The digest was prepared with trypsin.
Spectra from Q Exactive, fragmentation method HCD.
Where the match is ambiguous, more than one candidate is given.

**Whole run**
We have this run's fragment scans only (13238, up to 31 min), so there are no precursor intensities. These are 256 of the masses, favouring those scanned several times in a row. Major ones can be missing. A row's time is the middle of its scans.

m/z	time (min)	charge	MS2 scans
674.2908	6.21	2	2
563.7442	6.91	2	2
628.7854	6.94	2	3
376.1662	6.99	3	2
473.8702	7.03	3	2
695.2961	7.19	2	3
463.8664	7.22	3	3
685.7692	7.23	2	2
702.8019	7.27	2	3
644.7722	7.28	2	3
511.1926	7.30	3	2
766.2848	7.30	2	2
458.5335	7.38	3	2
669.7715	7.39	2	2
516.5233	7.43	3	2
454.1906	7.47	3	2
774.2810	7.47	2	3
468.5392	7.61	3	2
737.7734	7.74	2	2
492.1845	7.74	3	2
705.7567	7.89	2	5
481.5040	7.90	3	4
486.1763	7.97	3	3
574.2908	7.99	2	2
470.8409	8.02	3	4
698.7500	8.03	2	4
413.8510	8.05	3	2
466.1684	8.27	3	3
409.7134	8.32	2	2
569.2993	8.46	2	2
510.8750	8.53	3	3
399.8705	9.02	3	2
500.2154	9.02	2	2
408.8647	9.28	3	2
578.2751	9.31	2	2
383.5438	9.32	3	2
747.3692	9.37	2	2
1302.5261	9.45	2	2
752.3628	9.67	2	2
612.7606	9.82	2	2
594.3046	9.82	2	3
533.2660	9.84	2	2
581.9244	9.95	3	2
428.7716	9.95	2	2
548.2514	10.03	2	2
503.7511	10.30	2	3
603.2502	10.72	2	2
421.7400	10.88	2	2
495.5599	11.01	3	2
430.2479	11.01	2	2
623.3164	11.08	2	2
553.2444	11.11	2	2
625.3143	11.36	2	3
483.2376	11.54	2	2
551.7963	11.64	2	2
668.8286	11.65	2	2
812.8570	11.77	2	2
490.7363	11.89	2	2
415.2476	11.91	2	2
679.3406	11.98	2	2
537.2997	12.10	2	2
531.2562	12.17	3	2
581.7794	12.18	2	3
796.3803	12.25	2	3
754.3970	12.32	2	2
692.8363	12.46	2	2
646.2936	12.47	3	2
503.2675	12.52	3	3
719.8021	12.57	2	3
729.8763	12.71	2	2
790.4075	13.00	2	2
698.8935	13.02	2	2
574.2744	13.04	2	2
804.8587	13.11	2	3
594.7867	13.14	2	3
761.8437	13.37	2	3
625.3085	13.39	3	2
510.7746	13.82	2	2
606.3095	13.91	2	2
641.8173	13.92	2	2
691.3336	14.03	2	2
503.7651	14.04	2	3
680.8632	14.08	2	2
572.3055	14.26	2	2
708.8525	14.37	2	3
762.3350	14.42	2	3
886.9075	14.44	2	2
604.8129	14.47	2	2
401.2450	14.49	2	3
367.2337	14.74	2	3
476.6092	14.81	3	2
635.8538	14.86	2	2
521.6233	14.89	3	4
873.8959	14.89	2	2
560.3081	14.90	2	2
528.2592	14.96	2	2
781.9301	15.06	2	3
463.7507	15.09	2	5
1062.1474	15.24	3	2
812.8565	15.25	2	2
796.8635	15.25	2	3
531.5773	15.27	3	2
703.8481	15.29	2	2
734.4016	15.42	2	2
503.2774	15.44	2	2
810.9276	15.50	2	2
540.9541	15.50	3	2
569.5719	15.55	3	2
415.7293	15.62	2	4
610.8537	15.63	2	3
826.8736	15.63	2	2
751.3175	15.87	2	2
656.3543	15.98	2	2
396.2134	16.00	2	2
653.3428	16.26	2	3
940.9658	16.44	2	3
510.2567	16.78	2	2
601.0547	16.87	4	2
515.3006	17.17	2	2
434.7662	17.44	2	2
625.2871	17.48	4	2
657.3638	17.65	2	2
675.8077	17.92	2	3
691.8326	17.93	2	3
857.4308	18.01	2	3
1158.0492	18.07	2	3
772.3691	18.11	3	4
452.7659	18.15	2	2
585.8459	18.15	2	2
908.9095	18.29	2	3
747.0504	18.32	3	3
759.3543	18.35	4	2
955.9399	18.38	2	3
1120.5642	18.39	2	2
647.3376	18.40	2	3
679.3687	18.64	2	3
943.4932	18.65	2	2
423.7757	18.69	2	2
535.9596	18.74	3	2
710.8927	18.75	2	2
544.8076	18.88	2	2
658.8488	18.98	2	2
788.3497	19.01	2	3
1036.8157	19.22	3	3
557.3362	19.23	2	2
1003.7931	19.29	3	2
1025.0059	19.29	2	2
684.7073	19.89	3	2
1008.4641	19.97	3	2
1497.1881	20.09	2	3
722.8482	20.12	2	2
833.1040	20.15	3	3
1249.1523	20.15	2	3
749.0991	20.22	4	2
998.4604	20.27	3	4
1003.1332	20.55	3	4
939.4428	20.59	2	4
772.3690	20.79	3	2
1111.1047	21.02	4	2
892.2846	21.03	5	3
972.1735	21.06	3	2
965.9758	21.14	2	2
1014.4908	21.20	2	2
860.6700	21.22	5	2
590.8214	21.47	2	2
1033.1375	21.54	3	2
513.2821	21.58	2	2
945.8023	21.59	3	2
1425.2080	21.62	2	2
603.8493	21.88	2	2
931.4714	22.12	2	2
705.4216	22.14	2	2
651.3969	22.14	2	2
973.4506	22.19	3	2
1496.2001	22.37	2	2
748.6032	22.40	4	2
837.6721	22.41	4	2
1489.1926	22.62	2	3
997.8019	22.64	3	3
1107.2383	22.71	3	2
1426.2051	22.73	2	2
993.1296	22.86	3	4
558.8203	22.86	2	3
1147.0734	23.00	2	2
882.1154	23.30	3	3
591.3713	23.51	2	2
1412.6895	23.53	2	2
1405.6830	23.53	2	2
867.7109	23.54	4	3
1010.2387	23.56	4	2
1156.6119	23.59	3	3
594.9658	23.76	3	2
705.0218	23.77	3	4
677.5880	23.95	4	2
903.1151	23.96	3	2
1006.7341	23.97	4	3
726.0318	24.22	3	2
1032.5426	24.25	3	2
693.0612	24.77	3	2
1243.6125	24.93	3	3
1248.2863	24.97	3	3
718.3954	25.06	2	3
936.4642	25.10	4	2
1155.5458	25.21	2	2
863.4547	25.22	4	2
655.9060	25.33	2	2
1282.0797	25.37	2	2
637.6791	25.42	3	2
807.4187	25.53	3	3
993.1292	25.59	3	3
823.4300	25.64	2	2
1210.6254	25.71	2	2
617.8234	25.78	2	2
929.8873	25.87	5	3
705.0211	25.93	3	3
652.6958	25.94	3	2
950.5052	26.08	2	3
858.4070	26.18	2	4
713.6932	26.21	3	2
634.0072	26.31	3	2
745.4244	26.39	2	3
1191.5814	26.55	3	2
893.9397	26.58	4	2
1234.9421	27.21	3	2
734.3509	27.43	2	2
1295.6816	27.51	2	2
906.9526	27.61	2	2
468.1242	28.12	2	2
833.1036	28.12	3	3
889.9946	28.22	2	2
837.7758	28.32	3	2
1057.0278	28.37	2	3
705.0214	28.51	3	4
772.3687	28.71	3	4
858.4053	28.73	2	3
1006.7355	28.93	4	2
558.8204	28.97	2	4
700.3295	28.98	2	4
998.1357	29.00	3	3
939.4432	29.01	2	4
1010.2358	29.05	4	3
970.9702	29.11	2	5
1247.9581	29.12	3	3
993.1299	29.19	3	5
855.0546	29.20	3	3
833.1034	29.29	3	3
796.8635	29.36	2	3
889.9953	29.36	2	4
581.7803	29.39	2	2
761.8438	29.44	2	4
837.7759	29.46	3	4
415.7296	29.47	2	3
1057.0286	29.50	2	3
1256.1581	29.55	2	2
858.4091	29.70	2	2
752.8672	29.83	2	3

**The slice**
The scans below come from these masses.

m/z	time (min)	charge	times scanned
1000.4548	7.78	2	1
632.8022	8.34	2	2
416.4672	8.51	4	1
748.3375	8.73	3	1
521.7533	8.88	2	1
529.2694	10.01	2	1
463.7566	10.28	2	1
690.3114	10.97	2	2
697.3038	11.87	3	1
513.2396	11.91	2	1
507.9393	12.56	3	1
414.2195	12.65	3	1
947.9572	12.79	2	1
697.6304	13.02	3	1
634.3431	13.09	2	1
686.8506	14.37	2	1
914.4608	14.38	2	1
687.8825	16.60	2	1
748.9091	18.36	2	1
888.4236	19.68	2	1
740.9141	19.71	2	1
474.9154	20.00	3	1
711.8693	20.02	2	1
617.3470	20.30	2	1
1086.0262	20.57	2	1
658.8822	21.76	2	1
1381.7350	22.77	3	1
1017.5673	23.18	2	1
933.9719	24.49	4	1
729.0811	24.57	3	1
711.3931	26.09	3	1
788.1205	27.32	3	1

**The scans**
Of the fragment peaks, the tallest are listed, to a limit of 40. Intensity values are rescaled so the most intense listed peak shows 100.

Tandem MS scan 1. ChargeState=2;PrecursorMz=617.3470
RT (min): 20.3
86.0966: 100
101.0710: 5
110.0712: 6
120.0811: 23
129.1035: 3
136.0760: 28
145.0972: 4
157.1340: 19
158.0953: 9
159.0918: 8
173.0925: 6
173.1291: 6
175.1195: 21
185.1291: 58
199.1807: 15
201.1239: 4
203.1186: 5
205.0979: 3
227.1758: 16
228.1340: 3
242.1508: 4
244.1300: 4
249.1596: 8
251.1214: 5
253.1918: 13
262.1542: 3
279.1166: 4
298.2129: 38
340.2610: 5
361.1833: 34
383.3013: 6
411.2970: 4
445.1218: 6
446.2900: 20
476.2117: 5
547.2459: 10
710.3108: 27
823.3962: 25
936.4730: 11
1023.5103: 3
Sequence: IALLLYADGER (prob. 99%)
Peak labels:
86.10	L/I immonium
136.08	Y immonium
157.13	a2
158.10	y1-NH3
175.12	y1
185.13	b2
199.18	internal-LL-CO
227.18	internal-LL
298.21	b3
340.26	internal-LLL
361.18	y3
383.30	a4
411.30	b4
476.21	y4
547.25	y5
710.31	y6
823.40	y7
936.47	y8

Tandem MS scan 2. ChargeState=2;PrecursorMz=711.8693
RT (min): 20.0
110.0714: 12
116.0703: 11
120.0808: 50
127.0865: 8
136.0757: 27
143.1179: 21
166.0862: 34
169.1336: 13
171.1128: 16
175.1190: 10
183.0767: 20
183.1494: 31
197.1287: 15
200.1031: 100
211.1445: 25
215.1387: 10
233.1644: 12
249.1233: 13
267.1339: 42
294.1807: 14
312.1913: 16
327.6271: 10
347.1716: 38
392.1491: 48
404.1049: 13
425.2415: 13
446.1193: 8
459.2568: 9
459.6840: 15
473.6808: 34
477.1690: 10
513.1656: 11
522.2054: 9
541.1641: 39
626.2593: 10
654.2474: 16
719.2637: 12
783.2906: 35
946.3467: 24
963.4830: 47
Sequence: AQFIPFPYHFR (prob. 90%)
Peak labels:
110.07	H immonium
120.08	F immonium
136.08	Y immonium
175.12	y1
183.08	b2-NH3
200.10	b2
347.17	b3
963.48	y7

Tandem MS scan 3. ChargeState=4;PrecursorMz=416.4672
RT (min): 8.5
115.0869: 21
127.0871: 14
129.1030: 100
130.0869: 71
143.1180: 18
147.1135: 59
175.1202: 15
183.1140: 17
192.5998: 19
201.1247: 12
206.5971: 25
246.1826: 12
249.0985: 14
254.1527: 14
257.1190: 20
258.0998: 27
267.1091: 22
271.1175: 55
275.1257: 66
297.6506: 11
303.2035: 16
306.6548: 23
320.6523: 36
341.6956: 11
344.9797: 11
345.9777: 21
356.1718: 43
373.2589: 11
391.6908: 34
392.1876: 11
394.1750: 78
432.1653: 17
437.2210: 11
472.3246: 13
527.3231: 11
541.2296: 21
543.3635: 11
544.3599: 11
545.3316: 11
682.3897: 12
Sequence: HHHEVAAAQHELGVK (prob. 99%)
Peak labels:
129.10	y1-H2O
130.09	y1-NH3
147.11	y1
206.60	b3++
246.18	y2
249.10	internal-HE-H2O
257.12	b2-H2O
267.11	internal-HE
271.12	b4++
275.13	b2
303.20	y3
320.65	b5++
341.70	y6++
356.17	b6++
391.69	b7++
394.18	b3-H2O
527.32	y5-H2O
541.23	b4
545.33	y5
682.39	y6

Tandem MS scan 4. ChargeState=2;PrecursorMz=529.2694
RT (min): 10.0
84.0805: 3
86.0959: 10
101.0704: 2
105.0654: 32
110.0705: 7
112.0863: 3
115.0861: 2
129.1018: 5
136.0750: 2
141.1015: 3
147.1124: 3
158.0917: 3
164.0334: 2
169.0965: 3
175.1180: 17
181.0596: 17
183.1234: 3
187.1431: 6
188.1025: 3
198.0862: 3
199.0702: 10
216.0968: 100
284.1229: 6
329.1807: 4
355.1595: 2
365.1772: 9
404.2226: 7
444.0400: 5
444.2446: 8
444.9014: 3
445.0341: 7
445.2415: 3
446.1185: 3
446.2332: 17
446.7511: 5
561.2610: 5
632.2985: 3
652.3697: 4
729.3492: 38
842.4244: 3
Sequence: SQIPADAAER (prob. 99%)
Peak labels:
86.10	L/I immonium
101.07	Q immonium
112.09	R-NH3 immonium
141.10	internal-PA-CO
158.09	y1-NH3
169.10	internal-PA
175.12	y1
188.10	a2
198.09	b2-H2O
199.07	b2-NH3
216.10	b2
284.12	internal-PAD
329.18	b3
355.16	internal-PADA
365.18	y7++
446.23	y4
561.26	y5
632.30	y6
729.35	y7
842.42	y8

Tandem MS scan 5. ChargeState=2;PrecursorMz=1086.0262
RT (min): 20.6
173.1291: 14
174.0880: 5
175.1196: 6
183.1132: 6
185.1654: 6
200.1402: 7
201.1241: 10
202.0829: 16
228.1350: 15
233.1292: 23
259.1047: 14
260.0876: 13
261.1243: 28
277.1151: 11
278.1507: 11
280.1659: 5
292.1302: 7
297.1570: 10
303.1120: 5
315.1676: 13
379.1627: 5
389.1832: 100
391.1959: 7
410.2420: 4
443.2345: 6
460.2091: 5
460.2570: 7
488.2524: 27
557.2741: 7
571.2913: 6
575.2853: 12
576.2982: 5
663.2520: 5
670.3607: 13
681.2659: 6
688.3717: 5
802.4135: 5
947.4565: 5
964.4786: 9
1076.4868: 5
Sequence: no confident match

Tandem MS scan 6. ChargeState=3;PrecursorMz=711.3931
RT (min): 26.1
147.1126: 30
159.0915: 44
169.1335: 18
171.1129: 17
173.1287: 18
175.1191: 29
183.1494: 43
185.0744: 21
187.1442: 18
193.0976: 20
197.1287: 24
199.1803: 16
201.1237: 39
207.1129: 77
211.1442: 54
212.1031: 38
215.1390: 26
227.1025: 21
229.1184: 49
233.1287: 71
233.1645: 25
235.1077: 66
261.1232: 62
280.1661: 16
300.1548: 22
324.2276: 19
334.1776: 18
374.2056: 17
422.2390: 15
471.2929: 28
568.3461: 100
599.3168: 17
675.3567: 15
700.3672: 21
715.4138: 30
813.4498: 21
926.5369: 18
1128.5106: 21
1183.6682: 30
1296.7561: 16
Sequence: YAVEIPYLGSLILTHSLDK (prob. 99%)
Peak labels:
147.11	y1
207.11	a2
235.11	b2
300.15	internal-AVE
334.18	b3
374.21	internal-IPY
599.32	y5
700.37	y6
813.45	y7
926.54	y8
1183.67	y11
1296.76	y12

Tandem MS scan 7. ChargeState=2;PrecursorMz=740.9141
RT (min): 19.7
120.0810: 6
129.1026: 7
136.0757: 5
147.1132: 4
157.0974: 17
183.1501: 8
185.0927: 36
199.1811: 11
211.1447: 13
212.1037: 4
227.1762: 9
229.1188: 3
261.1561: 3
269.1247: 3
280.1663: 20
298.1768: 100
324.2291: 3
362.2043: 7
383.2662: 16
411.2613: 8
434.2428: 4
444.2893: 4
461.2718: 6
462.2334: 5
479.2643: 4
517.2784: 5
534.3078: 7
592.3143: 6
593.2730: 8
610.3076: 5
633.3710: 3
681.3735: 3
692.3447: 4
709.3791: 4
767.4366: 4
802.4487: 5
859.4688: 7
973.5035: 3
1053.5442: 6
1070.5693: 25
Sequence: SPLIPNGPLMVTNK (prob. 99%)
Peak labels:
129.10	y1-H2O
147.11	y1
157.10	a2
183.15	internal-PL-CO
185.09	b2
199.18	internal-LI-CO
211.14	internal-PL
212.10	internal-PN
227.18	internal-LI
261.16	y2
269.12	internal-PNG
280.17	b3-H2O
298.18	b3
324.23	internal-PLI
362.20	y3
383.27	a4
411.26	b4
461.27	y4
479.26	internal-PNGPL
592.31	y5
610.31	internal-PNGPLM
802.45	y7
859.47	y8
1053.54	y10-NH3
1070.57	y10

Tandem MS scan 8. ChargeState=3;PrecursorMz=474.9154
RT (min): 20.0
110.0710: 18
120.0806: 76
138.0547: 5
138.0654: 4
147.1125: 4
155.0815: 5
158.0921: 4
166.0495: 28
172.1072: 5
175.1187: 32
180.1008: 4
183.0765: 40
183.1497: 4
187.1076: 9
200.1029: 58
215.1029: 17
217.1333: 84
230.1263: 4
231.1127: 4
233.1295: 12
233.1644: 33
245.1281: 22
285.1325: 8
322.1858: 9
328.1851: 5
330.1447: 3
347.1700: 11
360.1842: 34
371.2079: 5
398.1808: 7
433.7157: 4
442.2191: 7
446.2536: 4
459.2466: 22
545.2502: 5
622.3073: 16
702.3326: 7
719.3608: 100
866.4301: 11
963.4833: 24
The same neutral mass as scan 2, at another charge and at about the same time. Shared peaks include scan 2's b2, b3, y1 and y7.
Sequence: AQFIPFPYHFR (prob. 99%)
Peak labels:
110.07	H immonium
120.08	F immonium
158.09	y1-NH3
172.11	a2
175.12	y1
183.08	b2-NH3
200.10	b2
217.13	internal-PF-CO
230.13	y3++
245.13	internal-PF
285.13	internal-HF
322.19	y2
330.14	b3-NH3
347.17	b3
360.18	y5++
398.18	internal-PYH
433.72	y6++
442.22	y3-NH3
459.25	y3
545.25	internal-FPYH
622.31	y4
702.33	y5-NH3
719.36	y5
866.43	y6
963.48	y7

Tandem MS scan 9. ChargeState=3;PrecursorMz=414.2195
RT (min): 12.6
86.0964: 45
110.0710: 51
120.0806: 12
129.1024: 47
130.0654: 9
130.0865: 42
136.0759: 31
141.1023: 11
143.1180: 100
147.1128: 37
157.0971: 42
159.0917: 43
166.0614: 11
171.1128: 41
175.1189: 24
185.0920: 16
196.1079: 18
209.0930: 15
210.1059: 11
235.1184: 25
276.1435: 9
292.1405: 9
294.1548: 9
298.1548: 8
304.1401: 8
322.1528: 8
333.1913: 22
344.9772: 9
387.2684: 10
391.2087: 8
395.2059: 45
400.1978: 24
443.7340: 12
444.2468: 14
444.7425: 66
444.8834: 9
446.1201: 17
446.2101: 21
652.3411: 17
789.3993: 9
Sequence: VAPSPHGVYWK (prob. 99%)
Peak labels:
110.07	H immonium
129.10	y1-H2O
130.09	y1-NH3
136.08	Y immonium
143.12	a2
147.11	y1
157.10	internal-GV
159.09	W immonium
171.11	b2
185.09	internal-PS
235.12	internal-PH
292.14	internal-PHG
294.15	internal-HGV
304.14	internal-SPH-H2O
322.15	internal-SPH
333.19	y2
391.21	internal-PHGV
395.21	y6++
443.73	y7++
652.34	y5
789.40	y6

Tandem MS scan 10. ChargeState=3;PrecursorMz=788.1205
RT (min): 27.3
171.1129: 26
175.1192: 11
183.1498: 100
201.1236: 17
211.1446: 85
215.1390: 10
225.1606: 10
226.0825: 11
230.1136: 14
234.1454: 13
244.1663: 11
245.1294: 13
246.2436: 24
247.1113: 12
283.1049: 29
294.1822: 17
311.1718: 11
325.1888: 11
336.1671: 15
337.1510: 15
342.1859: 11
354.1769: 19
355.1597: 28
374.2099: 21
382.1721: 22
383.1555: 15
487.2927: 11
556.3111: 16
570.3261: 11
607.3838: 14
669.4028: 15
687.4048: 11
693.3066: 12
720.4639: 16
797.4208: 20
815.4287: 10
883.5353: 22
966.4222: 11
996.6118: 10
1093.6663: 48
Sequence: AVVTQASSAIPIMPLYLSLLFK (prob. 90%)
Peak labels:
171.11	b2
294.18	y2
342.19	internal-PIM
374.21	internal-PLY
487.29	internal-PLYL
570.33	b6
607.38	y5
669.40	y11++
687.40	internal-PLYLSL
720.46	y6
797.42	b9-H2O
815.43	b9
883.54	y7
996.61	y8
1093.67	y9

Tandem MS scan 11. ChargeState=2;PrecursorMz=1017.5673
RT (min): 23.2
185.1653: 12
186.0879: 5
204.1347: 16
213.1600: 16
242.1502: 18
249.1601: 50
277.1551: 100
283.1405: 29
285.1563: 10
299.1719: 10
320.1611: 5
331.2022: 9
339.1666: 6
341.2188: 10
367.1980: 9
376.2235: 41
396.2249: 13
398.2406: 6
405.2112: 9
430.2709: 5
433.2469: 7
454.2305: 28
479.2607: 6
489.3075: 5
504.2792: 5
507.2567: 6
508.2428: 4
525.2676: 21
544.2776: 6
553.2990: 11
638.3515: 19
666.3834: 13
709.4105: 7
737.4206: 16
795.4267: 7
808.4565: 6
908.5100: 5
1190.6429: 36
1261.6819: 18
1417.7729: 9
Sequence: YLVLQGVAPGQLELVSYGK (prob. 99%)
Peak labels:
185.17	internal-LV-CO
186.09	internal-QG
204.13	y2
213.16	internal-LV
242.15	internal-LQ
249.16	a2
277.16	b2
283.14	internal-PGQ
285.16	internal-QGV
299.17	internal-LQG
341.22	internal-VLQ
367.20	y3
376.22	b3
396.22	internal-PGQL
398.24	internal-VLQG
454.23	y4
489.31	b4
525.27	internal-PGQLE
553.30	y5
638.35	internal-PGQLEL
666.38	y6
795.43	y7
908.51	y8
1190.64	y11
1261.68	y12
1417.77	y14

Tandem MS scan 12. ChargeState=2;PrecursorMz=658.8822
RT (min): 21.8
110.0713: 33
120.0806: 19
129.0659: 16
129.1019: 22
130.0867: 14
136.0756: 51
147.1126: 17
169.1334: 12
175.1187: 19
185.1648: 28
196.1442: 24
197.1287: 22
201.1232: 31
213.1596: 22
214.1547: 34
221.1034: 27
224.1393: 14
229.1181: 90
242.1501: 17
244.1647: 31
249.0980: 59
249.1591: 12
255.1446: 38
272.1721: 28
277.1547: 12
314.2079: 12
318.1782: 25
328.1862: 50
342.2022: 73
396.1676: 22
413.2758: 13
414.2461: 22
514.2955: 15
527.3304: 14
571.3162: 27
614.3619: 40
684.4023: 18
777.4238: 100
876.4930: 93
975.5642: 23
Sequence: IDLVVYSLAAPR (prob. 99%)
Peak labels:
136.08	Y immonium
175.12	y1
185.16	internal-LV-CO
201.12	a2
213.16	internal-LV
229.12	b2
255.14	y2-NH3
272.17	y2
314.21	a3
328.19	internal-DLV
342.20	b3
414.25	y4
527.33	y5
614.36	y6
777.42	y7
876.49	y8
975.56	y9
Probably co-isolated: QILYLLGPVGGGK, 2+, precursor 657.89. Ions: y1 147.11, b2 242.15, y4 318.18, y6 514.30, y7 571.32, y8 684.40

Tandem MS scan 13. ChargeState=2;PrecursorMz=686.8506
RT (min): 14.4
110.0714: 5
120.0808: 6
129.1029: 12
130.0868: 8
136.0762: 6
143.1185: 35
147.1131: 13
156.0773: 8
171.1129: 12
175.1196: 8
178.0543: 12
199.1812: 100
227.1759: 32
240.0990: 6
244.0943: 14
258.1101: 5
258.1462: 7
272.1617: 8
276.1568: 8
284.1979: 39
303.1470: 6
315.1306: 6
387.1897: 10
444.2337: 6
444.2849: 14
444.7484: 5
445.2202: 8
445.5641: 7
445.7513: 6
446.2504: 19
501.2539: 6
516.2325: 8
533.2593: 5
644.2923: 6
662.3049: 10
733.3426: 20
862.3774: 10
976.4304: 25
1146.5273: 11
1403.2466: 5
Sequence: LLGINEAEQEEK (prob. 99%)
Peak labels:
129.10	y1-H2O
130.09	y1-NH3
143.12	internal-LG-CO
147.11	y1
171.11	internal-LG
199.18	a2
227.18	b2
240.10	internal-EQ-H2O
244.09	internal-NE
258.11	internal-EQ
258.15	y2-H2O
276.16	y2
284.20	b3
315.13	internal-NEA
387.19	y3-H2O
516.23	y4-NH3
533.26	y4
644.29	y5-H2O
662.30	y5
733.34	y6
862.38	y7
976.43	y8
1146.53	y10

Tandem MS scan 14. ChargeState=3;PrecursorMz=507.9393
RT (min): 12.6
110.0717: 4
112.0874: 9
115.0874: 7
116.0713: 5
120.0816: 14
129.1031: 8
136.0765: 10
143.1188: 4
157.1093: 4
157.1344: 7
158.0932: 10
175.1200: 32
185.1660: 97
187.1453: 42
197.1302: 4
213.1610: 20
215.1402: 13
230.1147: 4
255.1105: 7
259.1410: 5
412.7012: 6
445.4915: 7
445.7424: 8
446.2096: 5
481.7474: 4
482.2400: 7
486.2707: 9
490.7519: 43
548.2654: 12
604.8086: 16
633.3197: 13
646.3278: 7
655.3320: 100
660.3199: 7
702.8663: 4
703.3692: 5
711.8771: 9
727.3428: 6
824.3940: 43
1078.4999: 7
Sequence: VITLDRPGSGYSTR (prob. 98%)
Peak labels:
112.09	R-NH3 immonium
136.08	Y immonium
157.11	y1-H2O
158.09	y1-NH3
175.12	y1
185.17	a2
187.15	internal-IT-CO
197.13	internal-IT-H2O
213.16	b2
215.14	internal-IT
259.14	y2-NH3
412.70	y8++
481.75	y9-H2O++
482.24	y9-NH3++
486.27	internal-TLDR
490.75	y9++
548.27	y10++
604.81	y11++
646.33	y12-H2O++
655.33	y12++
702.87	y13-H2O++
703.37	y13-H2O++ isotope
711.88	y13++
727.34	y7
824.39	y8
1078.50	y10-NH3

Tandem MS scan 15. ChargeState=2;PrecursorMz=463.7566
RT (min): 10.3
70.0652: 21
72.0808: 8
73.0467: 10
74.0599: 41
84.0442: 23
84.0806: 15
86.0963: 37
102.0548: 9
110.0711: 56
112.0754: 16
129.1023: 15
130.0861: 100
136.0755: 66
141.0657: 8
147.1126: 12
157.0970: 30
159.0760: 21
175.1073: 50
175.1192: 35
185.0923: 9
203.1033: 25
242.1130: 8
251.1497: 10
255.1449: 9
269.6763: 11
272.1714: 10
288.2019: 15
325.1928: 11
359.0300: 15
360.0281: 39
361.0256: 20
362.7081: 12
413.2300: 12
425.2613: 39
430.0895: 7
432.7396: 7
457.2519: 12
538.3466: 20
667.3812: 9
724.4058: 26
Sequence: not identified

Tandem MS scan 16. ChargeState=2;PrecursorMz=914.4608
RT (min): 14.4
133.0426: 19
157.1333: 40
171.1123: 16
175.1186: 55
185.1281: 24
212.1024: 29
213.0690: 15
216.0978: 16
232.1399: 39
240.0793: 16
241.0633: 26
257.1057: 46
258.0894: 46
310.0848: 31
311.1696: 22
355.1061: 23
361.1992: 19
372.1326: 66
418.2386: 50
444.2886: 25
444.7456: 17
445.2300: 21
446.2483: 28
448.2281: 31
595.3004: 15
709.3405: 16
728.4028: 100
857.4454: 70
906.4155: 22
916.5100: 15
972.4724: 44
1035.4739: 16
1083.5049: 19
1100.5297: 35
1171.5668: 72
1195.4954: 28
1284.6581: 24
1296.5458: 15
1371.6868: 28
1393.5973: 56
Sequence: AIGSQSLAQDEPNVSVGR (prob. 99%)
Peak labels:
157.13	a2
171.11	internal-IG
175.12	y1
185.13	b2
212.10	internal-PN
216.10	internal-SQ
232.14	y2
311.17	b4-H2O
418.24	y4
857.45	y8
972.47	y9
1100.53	b11
1171.57	y11
1284.66	y12
1371.69	y13

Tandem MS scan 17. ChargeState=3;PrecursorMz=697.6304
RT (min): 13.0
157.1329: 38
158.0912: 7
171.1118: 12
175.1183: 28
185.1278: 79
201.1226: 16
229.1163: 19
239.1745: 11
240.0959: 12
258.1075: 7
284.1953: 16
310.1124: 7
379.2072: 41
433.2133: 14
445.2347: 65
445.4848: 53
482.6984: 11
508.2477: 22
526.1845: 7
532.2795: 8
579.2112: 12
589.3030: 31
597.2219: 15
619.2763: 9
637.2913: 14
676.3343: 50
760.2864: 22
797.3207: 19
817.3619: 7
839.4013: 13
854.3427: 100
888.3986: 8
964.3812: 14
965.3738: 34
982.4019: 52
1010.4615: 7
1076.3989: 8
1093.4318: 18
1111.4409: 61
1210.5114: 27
Sequence: N(deam)GHESAYFSSGNYSGVNSGR (prob. 95%)
Peak labels:
158.09	y1-NH3
175.12	y1
310.11	b3
433.21	y4
526.18	b5
532.28	y5
579.21	b6-H2O
589.30	y6
597.22	b6
676.33	y7
760.29	b7
839.40	y8
1010.46	y10

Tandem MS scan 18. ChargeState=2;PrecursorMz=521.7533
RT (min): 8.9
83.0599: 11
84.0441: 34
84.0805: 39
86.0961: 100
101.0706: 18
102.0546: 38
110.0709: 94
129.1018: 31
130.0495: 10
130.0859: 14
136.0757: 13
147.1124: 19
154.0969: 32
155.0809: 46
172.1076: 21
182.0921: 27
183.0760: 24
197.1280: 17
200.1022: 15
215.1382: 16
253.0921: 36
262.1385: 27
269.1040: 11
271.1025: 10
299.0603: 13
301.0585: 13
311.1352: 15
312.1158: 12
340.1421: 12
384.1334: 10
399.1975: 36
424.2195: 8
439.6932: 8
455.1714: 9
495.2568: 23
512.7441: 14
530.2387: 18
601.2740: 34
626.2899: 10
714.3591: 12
Sequence: QAEIAMHDK (prob. 99%)
Peak labels:
84.04	E-H2O immonium
84.08	K-NH3 immonium
86.10	L/I immonium
101.07	a1
102.05	E immonium
110.07	H immonium
129.10	y1-H2O
130.09	y1-NH3
147.11	y1
172.11	a2
182.09	b2-H2O
183.08	b2-NH3
200.10	b2
253.09	internal-HD
262.14	y2
269.10	internal-MH
311.14	b3-H2O
312.12	b3-NH3
340.14	internal-AMH
384.13	internal-MHD
399.20	y3
424.22	b4-H2O
439.69	b8-H2O++
455.17	internal-AMHD
495.26	b5-H2O
512.74	parent-H2O++
530.24	y4
601.27	y5
626.29	b6-H2O
714.36	y6

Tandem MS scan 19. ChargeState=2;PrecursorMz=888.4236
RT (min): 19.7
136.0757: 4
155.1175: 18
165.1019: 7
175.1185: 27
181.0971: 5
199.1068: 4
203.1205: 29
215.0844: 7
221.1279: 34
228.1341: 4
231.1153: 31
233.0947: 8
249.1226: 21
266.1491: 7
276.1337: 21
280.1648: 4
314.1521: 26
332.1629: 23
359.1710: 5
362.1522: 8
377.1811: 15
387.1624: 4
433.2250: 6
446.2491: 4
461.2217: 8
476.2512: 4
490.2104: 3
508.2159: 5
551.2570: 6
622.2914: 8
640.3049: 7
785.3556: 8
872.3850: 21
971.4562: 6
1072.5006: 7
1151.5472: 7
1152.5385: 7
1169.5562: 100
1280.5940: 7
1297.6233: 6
Sequence: VMTFQPTVSYAFNDR (prob. 99%)
Peak labels:
136.08	Y immonium
175.12	y1
181.10	internal-PT-H2O
199.11	internal-PT
203.12	a2
215.08	internal-MT-H2O
221.13	internal-TF-CO
231.12	b2
233.09	internal-MT
249.12	internal-TF
276.13	internal-FQ
314.15	b3-H2O
332.16	b3
359.17	internal-TFQ-H2O
377.18	internal-TFQ
387.16	y3-NH3
461.22	b4-H2O
551.26	y4
622.29	y5
640.30	y11-H2O++
785.36	y6
872.39	y7
971.46	y8
1072.50	y9
1151.55	y10-H2O
1152.54	y10-NH3
1169.56	y10
1280.59	y11-NH3
1297.62	y11

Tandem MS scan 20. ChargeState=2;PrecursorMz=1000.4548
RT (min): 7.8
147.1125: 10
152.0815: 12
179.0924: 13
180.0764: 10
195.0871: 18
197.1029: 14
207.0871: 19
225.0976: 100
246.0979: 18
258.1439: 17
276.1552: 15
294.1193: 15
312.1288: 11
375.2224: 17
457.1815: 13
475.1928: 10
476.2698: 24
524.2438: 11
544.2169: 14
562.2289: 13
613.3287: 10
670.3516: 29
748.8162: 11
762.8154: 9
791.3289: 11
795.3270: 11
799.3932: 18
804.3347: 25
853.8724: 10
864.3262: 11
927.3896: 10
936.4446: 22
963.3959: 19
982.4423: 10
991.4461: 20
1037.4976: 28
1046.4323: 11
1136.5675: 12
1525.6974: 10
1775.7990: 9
Sequence: HSSYSC(pam)QVTHEGHTVEK (prob. 75%) or anything else (prob. 25%)
Peak labels:
147.11	y1
195.09	internal-GH
197.10	a2
207.09	b2-H2O
225.10	b2
258.14	y2-H2O
276.16	y2
294.12	b3-H2O
312.13	b3
375.22	y3
457.18	b4-H2O
475.19	b4
476.27	y4
544.22	b5-H2O
562.23	b5
613.33	y5
670.35	y6
762.82	b13++
799.39	y7
804.33	b14-H2O++
853.87	b15-H2O++
864.33	b7
927.39	b16++
936.44	y8
963.40	b8
991.45	parent-H2O++
1037.50	y9
1046.43	b9-H2O
1136.57	y10
1525.70	y13
1775.80	y15

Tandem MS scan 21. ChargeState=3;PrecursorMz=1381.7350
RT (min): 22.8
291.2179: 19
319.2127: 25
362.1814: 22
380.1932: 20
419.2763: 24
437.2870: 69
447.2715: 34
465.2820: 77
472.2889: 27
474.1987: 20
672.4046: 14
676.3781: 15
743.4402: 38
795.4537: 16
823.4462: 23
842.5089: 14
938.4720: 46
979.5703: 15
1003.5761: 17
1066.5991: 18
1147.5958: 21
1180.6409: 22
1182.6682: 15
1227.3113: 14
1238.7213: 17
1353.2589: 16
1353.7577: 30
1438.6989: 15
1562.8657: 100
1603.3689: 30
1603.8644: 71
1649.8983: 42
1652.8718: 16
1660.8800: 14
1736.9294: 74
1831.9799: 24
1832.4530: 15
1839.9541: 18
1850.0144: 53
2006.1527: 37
Sequence: no peptide assigned

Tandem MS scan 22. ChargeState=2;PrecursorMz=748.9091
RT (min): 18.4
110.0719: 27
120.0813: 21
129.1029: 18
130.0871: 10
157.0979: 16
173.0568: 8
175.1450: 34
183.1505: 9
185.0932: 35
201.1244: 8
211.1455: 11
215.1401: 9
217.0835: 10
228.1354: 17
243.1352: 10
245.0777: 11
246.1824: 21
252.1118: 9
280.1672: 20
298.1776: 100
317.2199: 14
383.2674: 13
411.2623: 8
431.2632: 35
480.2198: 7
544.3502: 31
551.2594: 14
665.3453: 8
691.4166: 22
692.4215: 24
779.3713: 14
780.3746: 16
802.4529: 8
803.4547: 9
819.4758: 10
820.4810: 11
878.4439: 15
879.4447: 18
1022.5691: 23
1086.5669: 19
Relative to scan 7, the neutral mass is about 15.99 Da heavier. Shared peaks include scan 7's b2, b3 and b4. Shifted by that mass: scan 7's y10 to 1086.57.
Sequence: SPLIPNGPLM(ox)VTNK (prob. 60%) or anything else (prob. 40%)
Peak labels:
129.10	y1-H2O
130.09	y1-NH3
157.10	a2
185.09	b2
280.17	b3-H2O
298.18	b3
383.27	a4
411.26	b4
1022.57	y10-CH4SO
1086.57	y10

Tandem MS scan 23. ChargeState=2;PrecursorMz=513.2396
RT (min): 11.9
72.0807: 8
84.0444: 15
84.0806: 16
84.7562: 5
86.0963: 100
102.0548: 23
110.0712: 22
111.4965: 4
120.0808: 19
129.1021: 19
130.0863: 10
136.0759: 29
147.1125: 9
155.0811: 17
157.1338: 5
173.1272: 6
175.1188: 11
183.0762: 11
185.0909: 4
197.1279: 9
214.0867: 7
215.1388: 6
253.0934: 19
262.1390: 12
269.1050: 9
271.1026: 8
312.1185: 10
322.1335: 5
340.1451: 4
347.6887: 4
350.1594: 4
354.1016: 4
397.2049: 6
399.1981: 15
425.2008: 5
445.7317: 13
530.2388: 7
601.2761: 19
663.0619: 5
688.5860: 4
Relative to scan 18, this peptide measures about 17.03 Da lighter. Recurring here: that scan's y1, y2, y3, y4 and y5. Moved by the same mass: that scan's b2 to 183.08.
Sequence: (pyro)-QAEIAMHDK (prob. 99%)
Peak labels:
84.04	a1
84.08	K-NH3 immonium
86.10	L/I immonium
102.05	E immonium
110.07	H immonium
129.10	y1-H2O
130.09	y1-NH3
147.11	y1
155.08	a2
183.08	b2
253.09	internal-HD
262.14	y2
269.11	internal-MH
312.12	b3
340.15	internal-AMH
397.20	a4
399.20	y3
425.20	b4
530.24	y4
601.28	y5

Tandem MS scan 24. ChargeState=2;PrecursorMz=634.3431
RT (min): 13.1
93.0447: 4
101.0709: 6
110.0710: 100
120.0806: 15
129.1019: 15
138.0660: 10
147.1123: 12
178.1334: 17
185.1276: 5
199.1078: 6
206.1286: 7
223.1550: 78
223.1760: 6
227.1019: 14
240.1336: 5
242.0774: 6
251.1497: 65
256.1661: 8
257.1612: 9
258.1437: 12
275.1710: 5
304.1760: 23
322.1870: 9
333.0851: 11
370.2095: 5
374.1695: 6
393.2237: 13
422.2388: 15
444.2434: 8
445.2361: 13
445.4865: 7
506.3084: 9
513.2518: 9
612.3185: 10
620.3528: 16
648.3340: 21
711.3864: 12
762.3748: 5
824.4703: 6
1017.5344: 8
Sequence: HLAAINPEFQK (prob. 99%)
Peak labels:
101.07	Q immonium
110.07	H immonium
120.08	F immonium
129.10	y1-H2O
147.11	y1
185.13	internal-LA
199.11	internal-PE-CO
223.16	a2
227.10	internal-PE
251.15	b2
256.17	internal-LAA
257.16	y2-H2O
258.14	y2-NH3
275.17	y2
304.18	b3-H2O
322.19	b3
370.21	internal-AAIN
374.17	internal-PEF
393.22	b4
422.24	y3
506.31	b5
620.35	b6
648.33	y5
762.37	y6
1017.53	y9

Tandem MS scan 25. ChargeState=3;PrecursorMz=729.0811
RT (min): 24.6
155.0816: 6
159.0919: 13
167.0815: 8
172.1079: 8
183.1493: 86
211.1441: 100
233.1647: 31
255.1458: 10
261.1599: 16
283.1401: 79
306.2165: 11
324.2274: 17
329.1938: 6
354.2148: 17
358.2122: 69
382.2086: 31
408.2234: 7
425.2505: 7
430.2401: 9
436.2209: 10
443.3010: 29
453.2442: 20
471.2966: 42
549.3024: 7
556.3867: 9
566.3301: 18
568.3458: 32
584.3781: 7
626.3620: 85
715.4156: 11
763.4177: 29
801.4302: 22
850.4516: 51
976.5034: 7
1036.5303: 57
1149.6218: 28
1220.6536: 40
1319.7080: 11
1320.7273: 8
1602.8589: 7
Sequence: LPIFLPGQVALWSHPVTGPR (prob. 99%)
Peak labels:
155.08	internal-PG
159.09	W immonium
183.15	a2
211.14	b2
233.16	internal-IF-CO
255.15	y2-NH3
261.16	internal-IF
283.14	internal-PGQ
306.22	b3-H2O
324.23	b3
329.19	y3
358.21	internal-PIF
382.21	y7++
430.24	y4
443.30	a4
453.24	internal-PGQVA
471.30	b4
556.39	a5
566.33	internal-PGQVAL
568.35	internal-PIFLP
584.38	b5
626.36	y6
763.42	y7
801.43	y15++
850.45	y8
1036.53	y9
1149.62	y10
1220.65	y11
1319.71	y12

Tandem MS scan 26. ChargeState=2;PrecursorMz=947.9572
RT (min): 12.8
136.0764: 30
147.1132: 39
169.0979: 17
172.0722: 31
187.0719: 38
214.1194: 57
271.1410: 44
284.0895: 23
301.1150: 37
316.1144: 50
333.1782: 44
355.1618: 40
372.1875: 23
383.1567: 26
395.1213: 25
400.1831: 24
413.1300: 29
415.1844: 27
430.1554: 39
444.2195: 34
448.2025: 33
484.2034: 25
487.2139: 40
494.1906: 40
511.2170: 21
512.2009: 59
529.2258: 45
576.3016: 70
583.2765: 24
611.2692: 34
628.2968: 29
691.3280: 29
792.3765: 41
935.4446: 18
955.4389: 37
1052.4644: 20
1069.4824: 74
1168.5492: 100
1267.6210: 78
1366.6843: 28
Sequence: VNGEEVVVNYTDKDGEK (prob. 99%)
Peak labels:
136.08	Y immonium
147.11	y1
172.07	internal-NG
187.07	internal-GE
214.12	b2
271.14	b3
301.12	internal-NGE
316.11	internal-GEE
333.18	y3
372.19	a4
383.16	b4-NH3
400.18	b4
415.18	internal-GEEV
430.16	internal-NGEE
448.20	y4
494.19	internal-NYTD
511.22	b5-H2O
512.20	b5-NH3
529.23	b5
576.30	y5
611.27	b6-NH3
628.30	b6
691.33	y6
792.38	y7
955.44	y8
1052.46	y9-NH3
1069.48	y9
1168.55	y10
1267.62	y11
1366.68	y12

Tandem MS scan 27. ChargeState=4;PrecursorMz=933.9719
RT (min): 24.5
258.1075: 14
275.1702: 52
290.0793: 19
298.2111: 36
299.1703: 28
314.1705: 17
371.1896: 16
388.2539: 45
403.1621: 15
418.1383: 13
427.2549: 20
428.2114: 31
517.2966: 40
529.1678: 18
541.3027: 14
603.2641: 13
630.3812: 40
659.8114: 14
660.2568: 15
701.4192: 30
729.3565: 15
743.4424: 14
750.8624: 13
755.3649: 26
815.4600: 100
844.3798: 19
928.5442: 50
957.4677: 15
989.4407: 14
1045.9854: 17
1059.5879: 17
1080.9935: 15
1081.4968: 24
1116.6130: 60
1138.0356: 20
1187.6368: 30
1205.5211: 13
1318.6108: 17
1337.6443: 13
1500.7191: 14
Sequence: ALIEQC(pam)DIPVFHDDQHGTAIVTAAGMINALEIAGK (prob. 70%) or anything else (prob. 30%)
Peak labels:
258.11	internal-EQ
275.17	y3
290.08	internal-C(pam)D
298.21	b3
299.17	internal-INA
314.17	internal-ALE
371.19	internal-IEQ
388.25	y4
403.16	internal-C(pam)DI
418.14	internal-QC(pam)D
427.25	b4
428.21	internal-NALE
517.30	y5
630.38	y6
701.42	y7
729.36	b6
815.46	y8
844.38	b7
928.54	y9
957.47	b8
1045.99	b18++
1059.59	y10
1081.50	b19++
1116.61	y11
1138.04	b20++
1187.64	y12
1337.64	b25++

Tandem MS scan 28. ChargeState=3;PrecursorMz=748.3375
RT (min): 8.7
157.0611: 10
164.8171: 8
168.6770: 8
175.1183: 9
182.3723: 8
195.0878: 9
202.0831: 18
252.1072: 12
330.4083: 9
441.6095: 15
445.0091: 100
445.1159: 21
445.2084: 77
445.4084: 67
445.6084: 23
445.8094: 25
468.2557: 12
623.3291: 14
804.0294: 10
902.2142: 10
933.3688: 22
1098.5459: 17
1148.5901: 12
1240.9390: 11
Sequence: unknown

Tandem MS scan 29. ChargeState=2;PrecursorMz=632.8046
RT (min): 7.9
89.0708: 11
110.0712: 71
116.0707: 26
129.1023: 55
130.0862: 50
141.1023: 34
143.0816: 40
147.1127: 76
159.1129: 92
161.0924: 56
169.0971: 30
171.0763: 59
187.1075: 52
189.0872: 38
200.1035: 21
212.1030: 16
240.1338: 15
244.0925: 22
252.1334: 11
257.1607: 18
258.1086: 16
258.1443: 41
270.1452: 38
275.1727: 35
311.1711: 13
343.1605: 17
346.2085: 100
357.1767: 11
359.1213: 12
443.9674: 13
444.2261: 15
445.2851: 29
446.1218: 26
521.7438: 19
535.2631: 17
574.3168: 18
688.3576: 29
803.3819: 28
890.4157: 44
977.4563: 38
Sequence: VSTSSDNEVAQK (prob. 99%)
Peak labels:
129.10	y1-H2O
130.09	y1-NH3
147.11	y1
159.11	a2
161.09	internal-ST-CO
169.10	b2-H2O
171.08	internal-ST-H2O
187.11	b2
189.09	internal-ST
200.10	internal-AQ
244.09	internal-NE
257.16	y2-H2O
258.14	y2-NH3
270.15	b3-H2O
275.17	y2
343.16	internal-NEV
346.21	y3
357.18	b4-H2O
359.12	internal-DNE
445.29	y4
574.32	y5
688.36	y6
803.38	y7
890.42	y8
977.46	y9

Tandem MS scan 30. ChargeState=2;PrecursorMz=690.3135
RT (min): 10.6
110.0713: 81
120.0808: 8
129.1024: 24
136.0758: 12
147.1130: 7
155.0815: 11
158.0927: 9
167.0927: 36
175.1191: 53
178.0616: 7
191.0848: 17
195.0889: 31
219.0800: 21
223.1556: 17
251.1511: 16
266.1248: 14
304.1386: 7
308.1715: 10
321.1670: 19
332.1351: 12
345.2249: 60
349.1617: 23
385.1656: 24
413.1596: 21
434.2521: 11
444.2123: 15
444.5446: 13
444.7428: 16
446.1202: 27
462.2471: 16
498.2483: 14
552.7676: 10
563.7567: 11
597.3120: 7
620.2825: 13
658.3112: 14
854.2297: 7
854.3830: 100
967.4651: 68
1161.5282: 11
Sequence: M(ox)AGHLYAC(cam)DAVR (prob. 99%)
Peak labels:
110.07	H immonium
136.08	Y immonium
155.08	b2-CH4SO
158.09	y1-NH3
167.09	internal-GH-CO
175.12	y1
191.08	a2
195.09	internal-GH
219.08	b2
223.16	internal-HL-CO
251.15	internal-HL
266.12	internal-AGH
308.17	internal-GHL
345.22	y3
349.16	b4-CH4SO
385.17	a4
413.16	b4
462.25	b5-CH4SO
552.77	y9++
620.28	y5
658.31	parent-CH4SO++
854.38	y7
967.47	y8

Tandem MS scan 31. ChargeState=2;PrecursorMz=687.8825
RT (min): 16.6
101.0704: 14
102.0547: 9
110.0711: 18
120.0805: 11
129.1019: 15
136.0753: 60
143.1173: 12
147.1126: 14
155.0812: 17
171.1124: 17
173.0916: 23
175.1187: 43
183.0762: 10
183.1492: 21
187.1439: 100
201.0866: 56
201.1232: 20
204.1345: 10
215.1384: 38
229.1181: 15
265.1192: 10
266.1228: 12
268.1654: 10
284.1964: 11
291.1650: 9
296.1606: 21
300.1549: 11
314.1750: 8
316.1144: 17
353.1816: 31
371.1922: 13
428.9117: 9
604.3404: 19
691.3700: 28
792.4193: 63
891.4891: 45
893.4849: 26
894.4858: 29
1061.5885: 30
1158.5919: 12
Sequence: EAIGLVTSGSTLAR (prob. 99%)
Peak labels:
102.05	a1
143.12	internal-IG-CO
171.11	internal-IG
173.09	a2
175.12	y1
183.08	b2-H2O
187.14	internal-TL-CO
201.09	b2
201.12	internal-VT
215.14	internal-TL
284.20	internal-IGL
296.16	b3-H2O
353.18	b4-H2O
371.19	b4
604.34	y6
691.37	y7
792.42	y8
891.49	y9
1061.59	y11

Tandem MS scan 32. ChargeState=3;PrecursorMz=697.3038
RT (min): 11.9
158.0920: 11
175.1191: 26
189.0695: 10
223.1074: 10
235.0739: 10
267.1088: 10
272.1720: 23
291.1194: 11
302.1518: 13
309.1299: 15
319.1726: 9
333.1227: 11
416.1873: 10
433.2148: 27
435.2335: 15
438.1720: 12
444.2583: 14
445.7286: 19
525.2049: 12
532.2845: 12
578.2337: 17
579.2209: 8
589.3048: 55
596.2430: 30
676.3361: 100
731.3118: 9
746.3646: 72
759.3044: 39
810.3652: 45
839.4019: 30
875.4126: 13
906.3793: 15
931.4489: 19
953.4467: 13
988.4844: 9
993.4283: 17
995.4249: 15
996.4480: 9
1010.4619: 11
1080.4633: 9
Compared with scan 17, this peptide measures about 0.98 Da lighter. Recurring here: scan 17's y1, y4, y5, y6, y7, y8 and y10. Moved by the same mass: that scan's b3 to 309.13, b5 to 525.20, b6 to 596.24, b7 to 759.30.
Sequence: NGHESAYFSSGNYSGVNSGR (prob. 99%)
Peak labels:
158.09	y1-NH3
175.12	y1
267.11	internal-HE
291.12	b3-H2O
309.13	b3
319.17	y3
416.19	y4-NH3
433.21	y4
438.17	b4
525.20	b5
532.28	y5
578.23	b6-H2O
579.22	b6-NH3
589.30	y6
596.24	b6
676.34	y7
731.31	a7
759.30	b7
839.40	y8
906.38	b8
953.45	y9
993.43	y10-NH3
1010.46	y10
1080.46	y11-NH3

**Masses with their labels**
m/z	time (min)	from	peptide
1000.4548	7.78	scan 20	HSSYSC(pam)QVTHEGHTVEK (uncertain)
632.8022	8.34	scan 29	VSTSSDNEVAQK
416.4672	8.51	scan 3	HHHEVAAAQHELGVK
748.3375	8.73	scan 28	not assigned
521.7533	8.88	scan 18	QAEIAMHDK
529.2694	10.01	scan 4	SQIPADAAER
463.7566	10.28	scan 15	not assigned
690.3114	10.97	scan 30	M(ox)AGHLYAC(cam)DAVR
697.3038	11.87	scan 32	NGHESAYFSSGNYSGVNSGR
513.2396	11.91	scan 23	(pyro)-QAEIAMHDK
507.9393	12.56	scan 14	VITLDRPGSGYSTR
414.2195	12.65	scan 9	VAPSPHGVYWK
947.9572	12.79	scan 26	VNGEEVVVNYTDKDGEK
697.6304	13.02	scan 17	N(deam)GHESAYFSSGNYSGVNSGR
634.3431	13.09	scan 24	HLAAINPEFQK
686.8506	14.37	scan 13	LLGINEAEQEEK
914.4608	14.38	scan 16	AIGSQSLAQDEPNVSVGR
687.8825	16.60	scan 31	EAIGLVTSGSTLAR
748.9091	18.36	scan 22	SPLIPNGPLM(ox)VTNK (uncertain)
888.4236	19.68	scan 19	VMTFQPTVSYAFNDR
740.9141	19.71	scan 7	SPLIPNGPLMVTNK
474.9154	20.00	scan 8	AQFIPFPYHFR
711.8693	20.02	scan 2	AQFIPFPYHFR
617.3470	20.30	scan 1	IALLLYADGER
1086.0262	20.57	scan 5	not assigned
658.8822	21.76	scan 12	IDLVVYSLAAPR
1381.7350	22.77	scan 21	not assigned
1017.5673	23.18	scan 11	YLVLQGVAPGQLELVSYGK
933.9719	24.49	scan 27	ALIEQC(pam)DIPVFHDDQHGTAIVTAAGMINALEIAGK (uncertain)
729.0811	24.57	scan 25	LPIFLPGQVALWSHPVTGPR
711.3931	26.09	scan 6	YAVEIPYLGSLILTHSLDK
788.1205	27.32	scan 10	AVVTQASSAIPIMPLYLSLLFK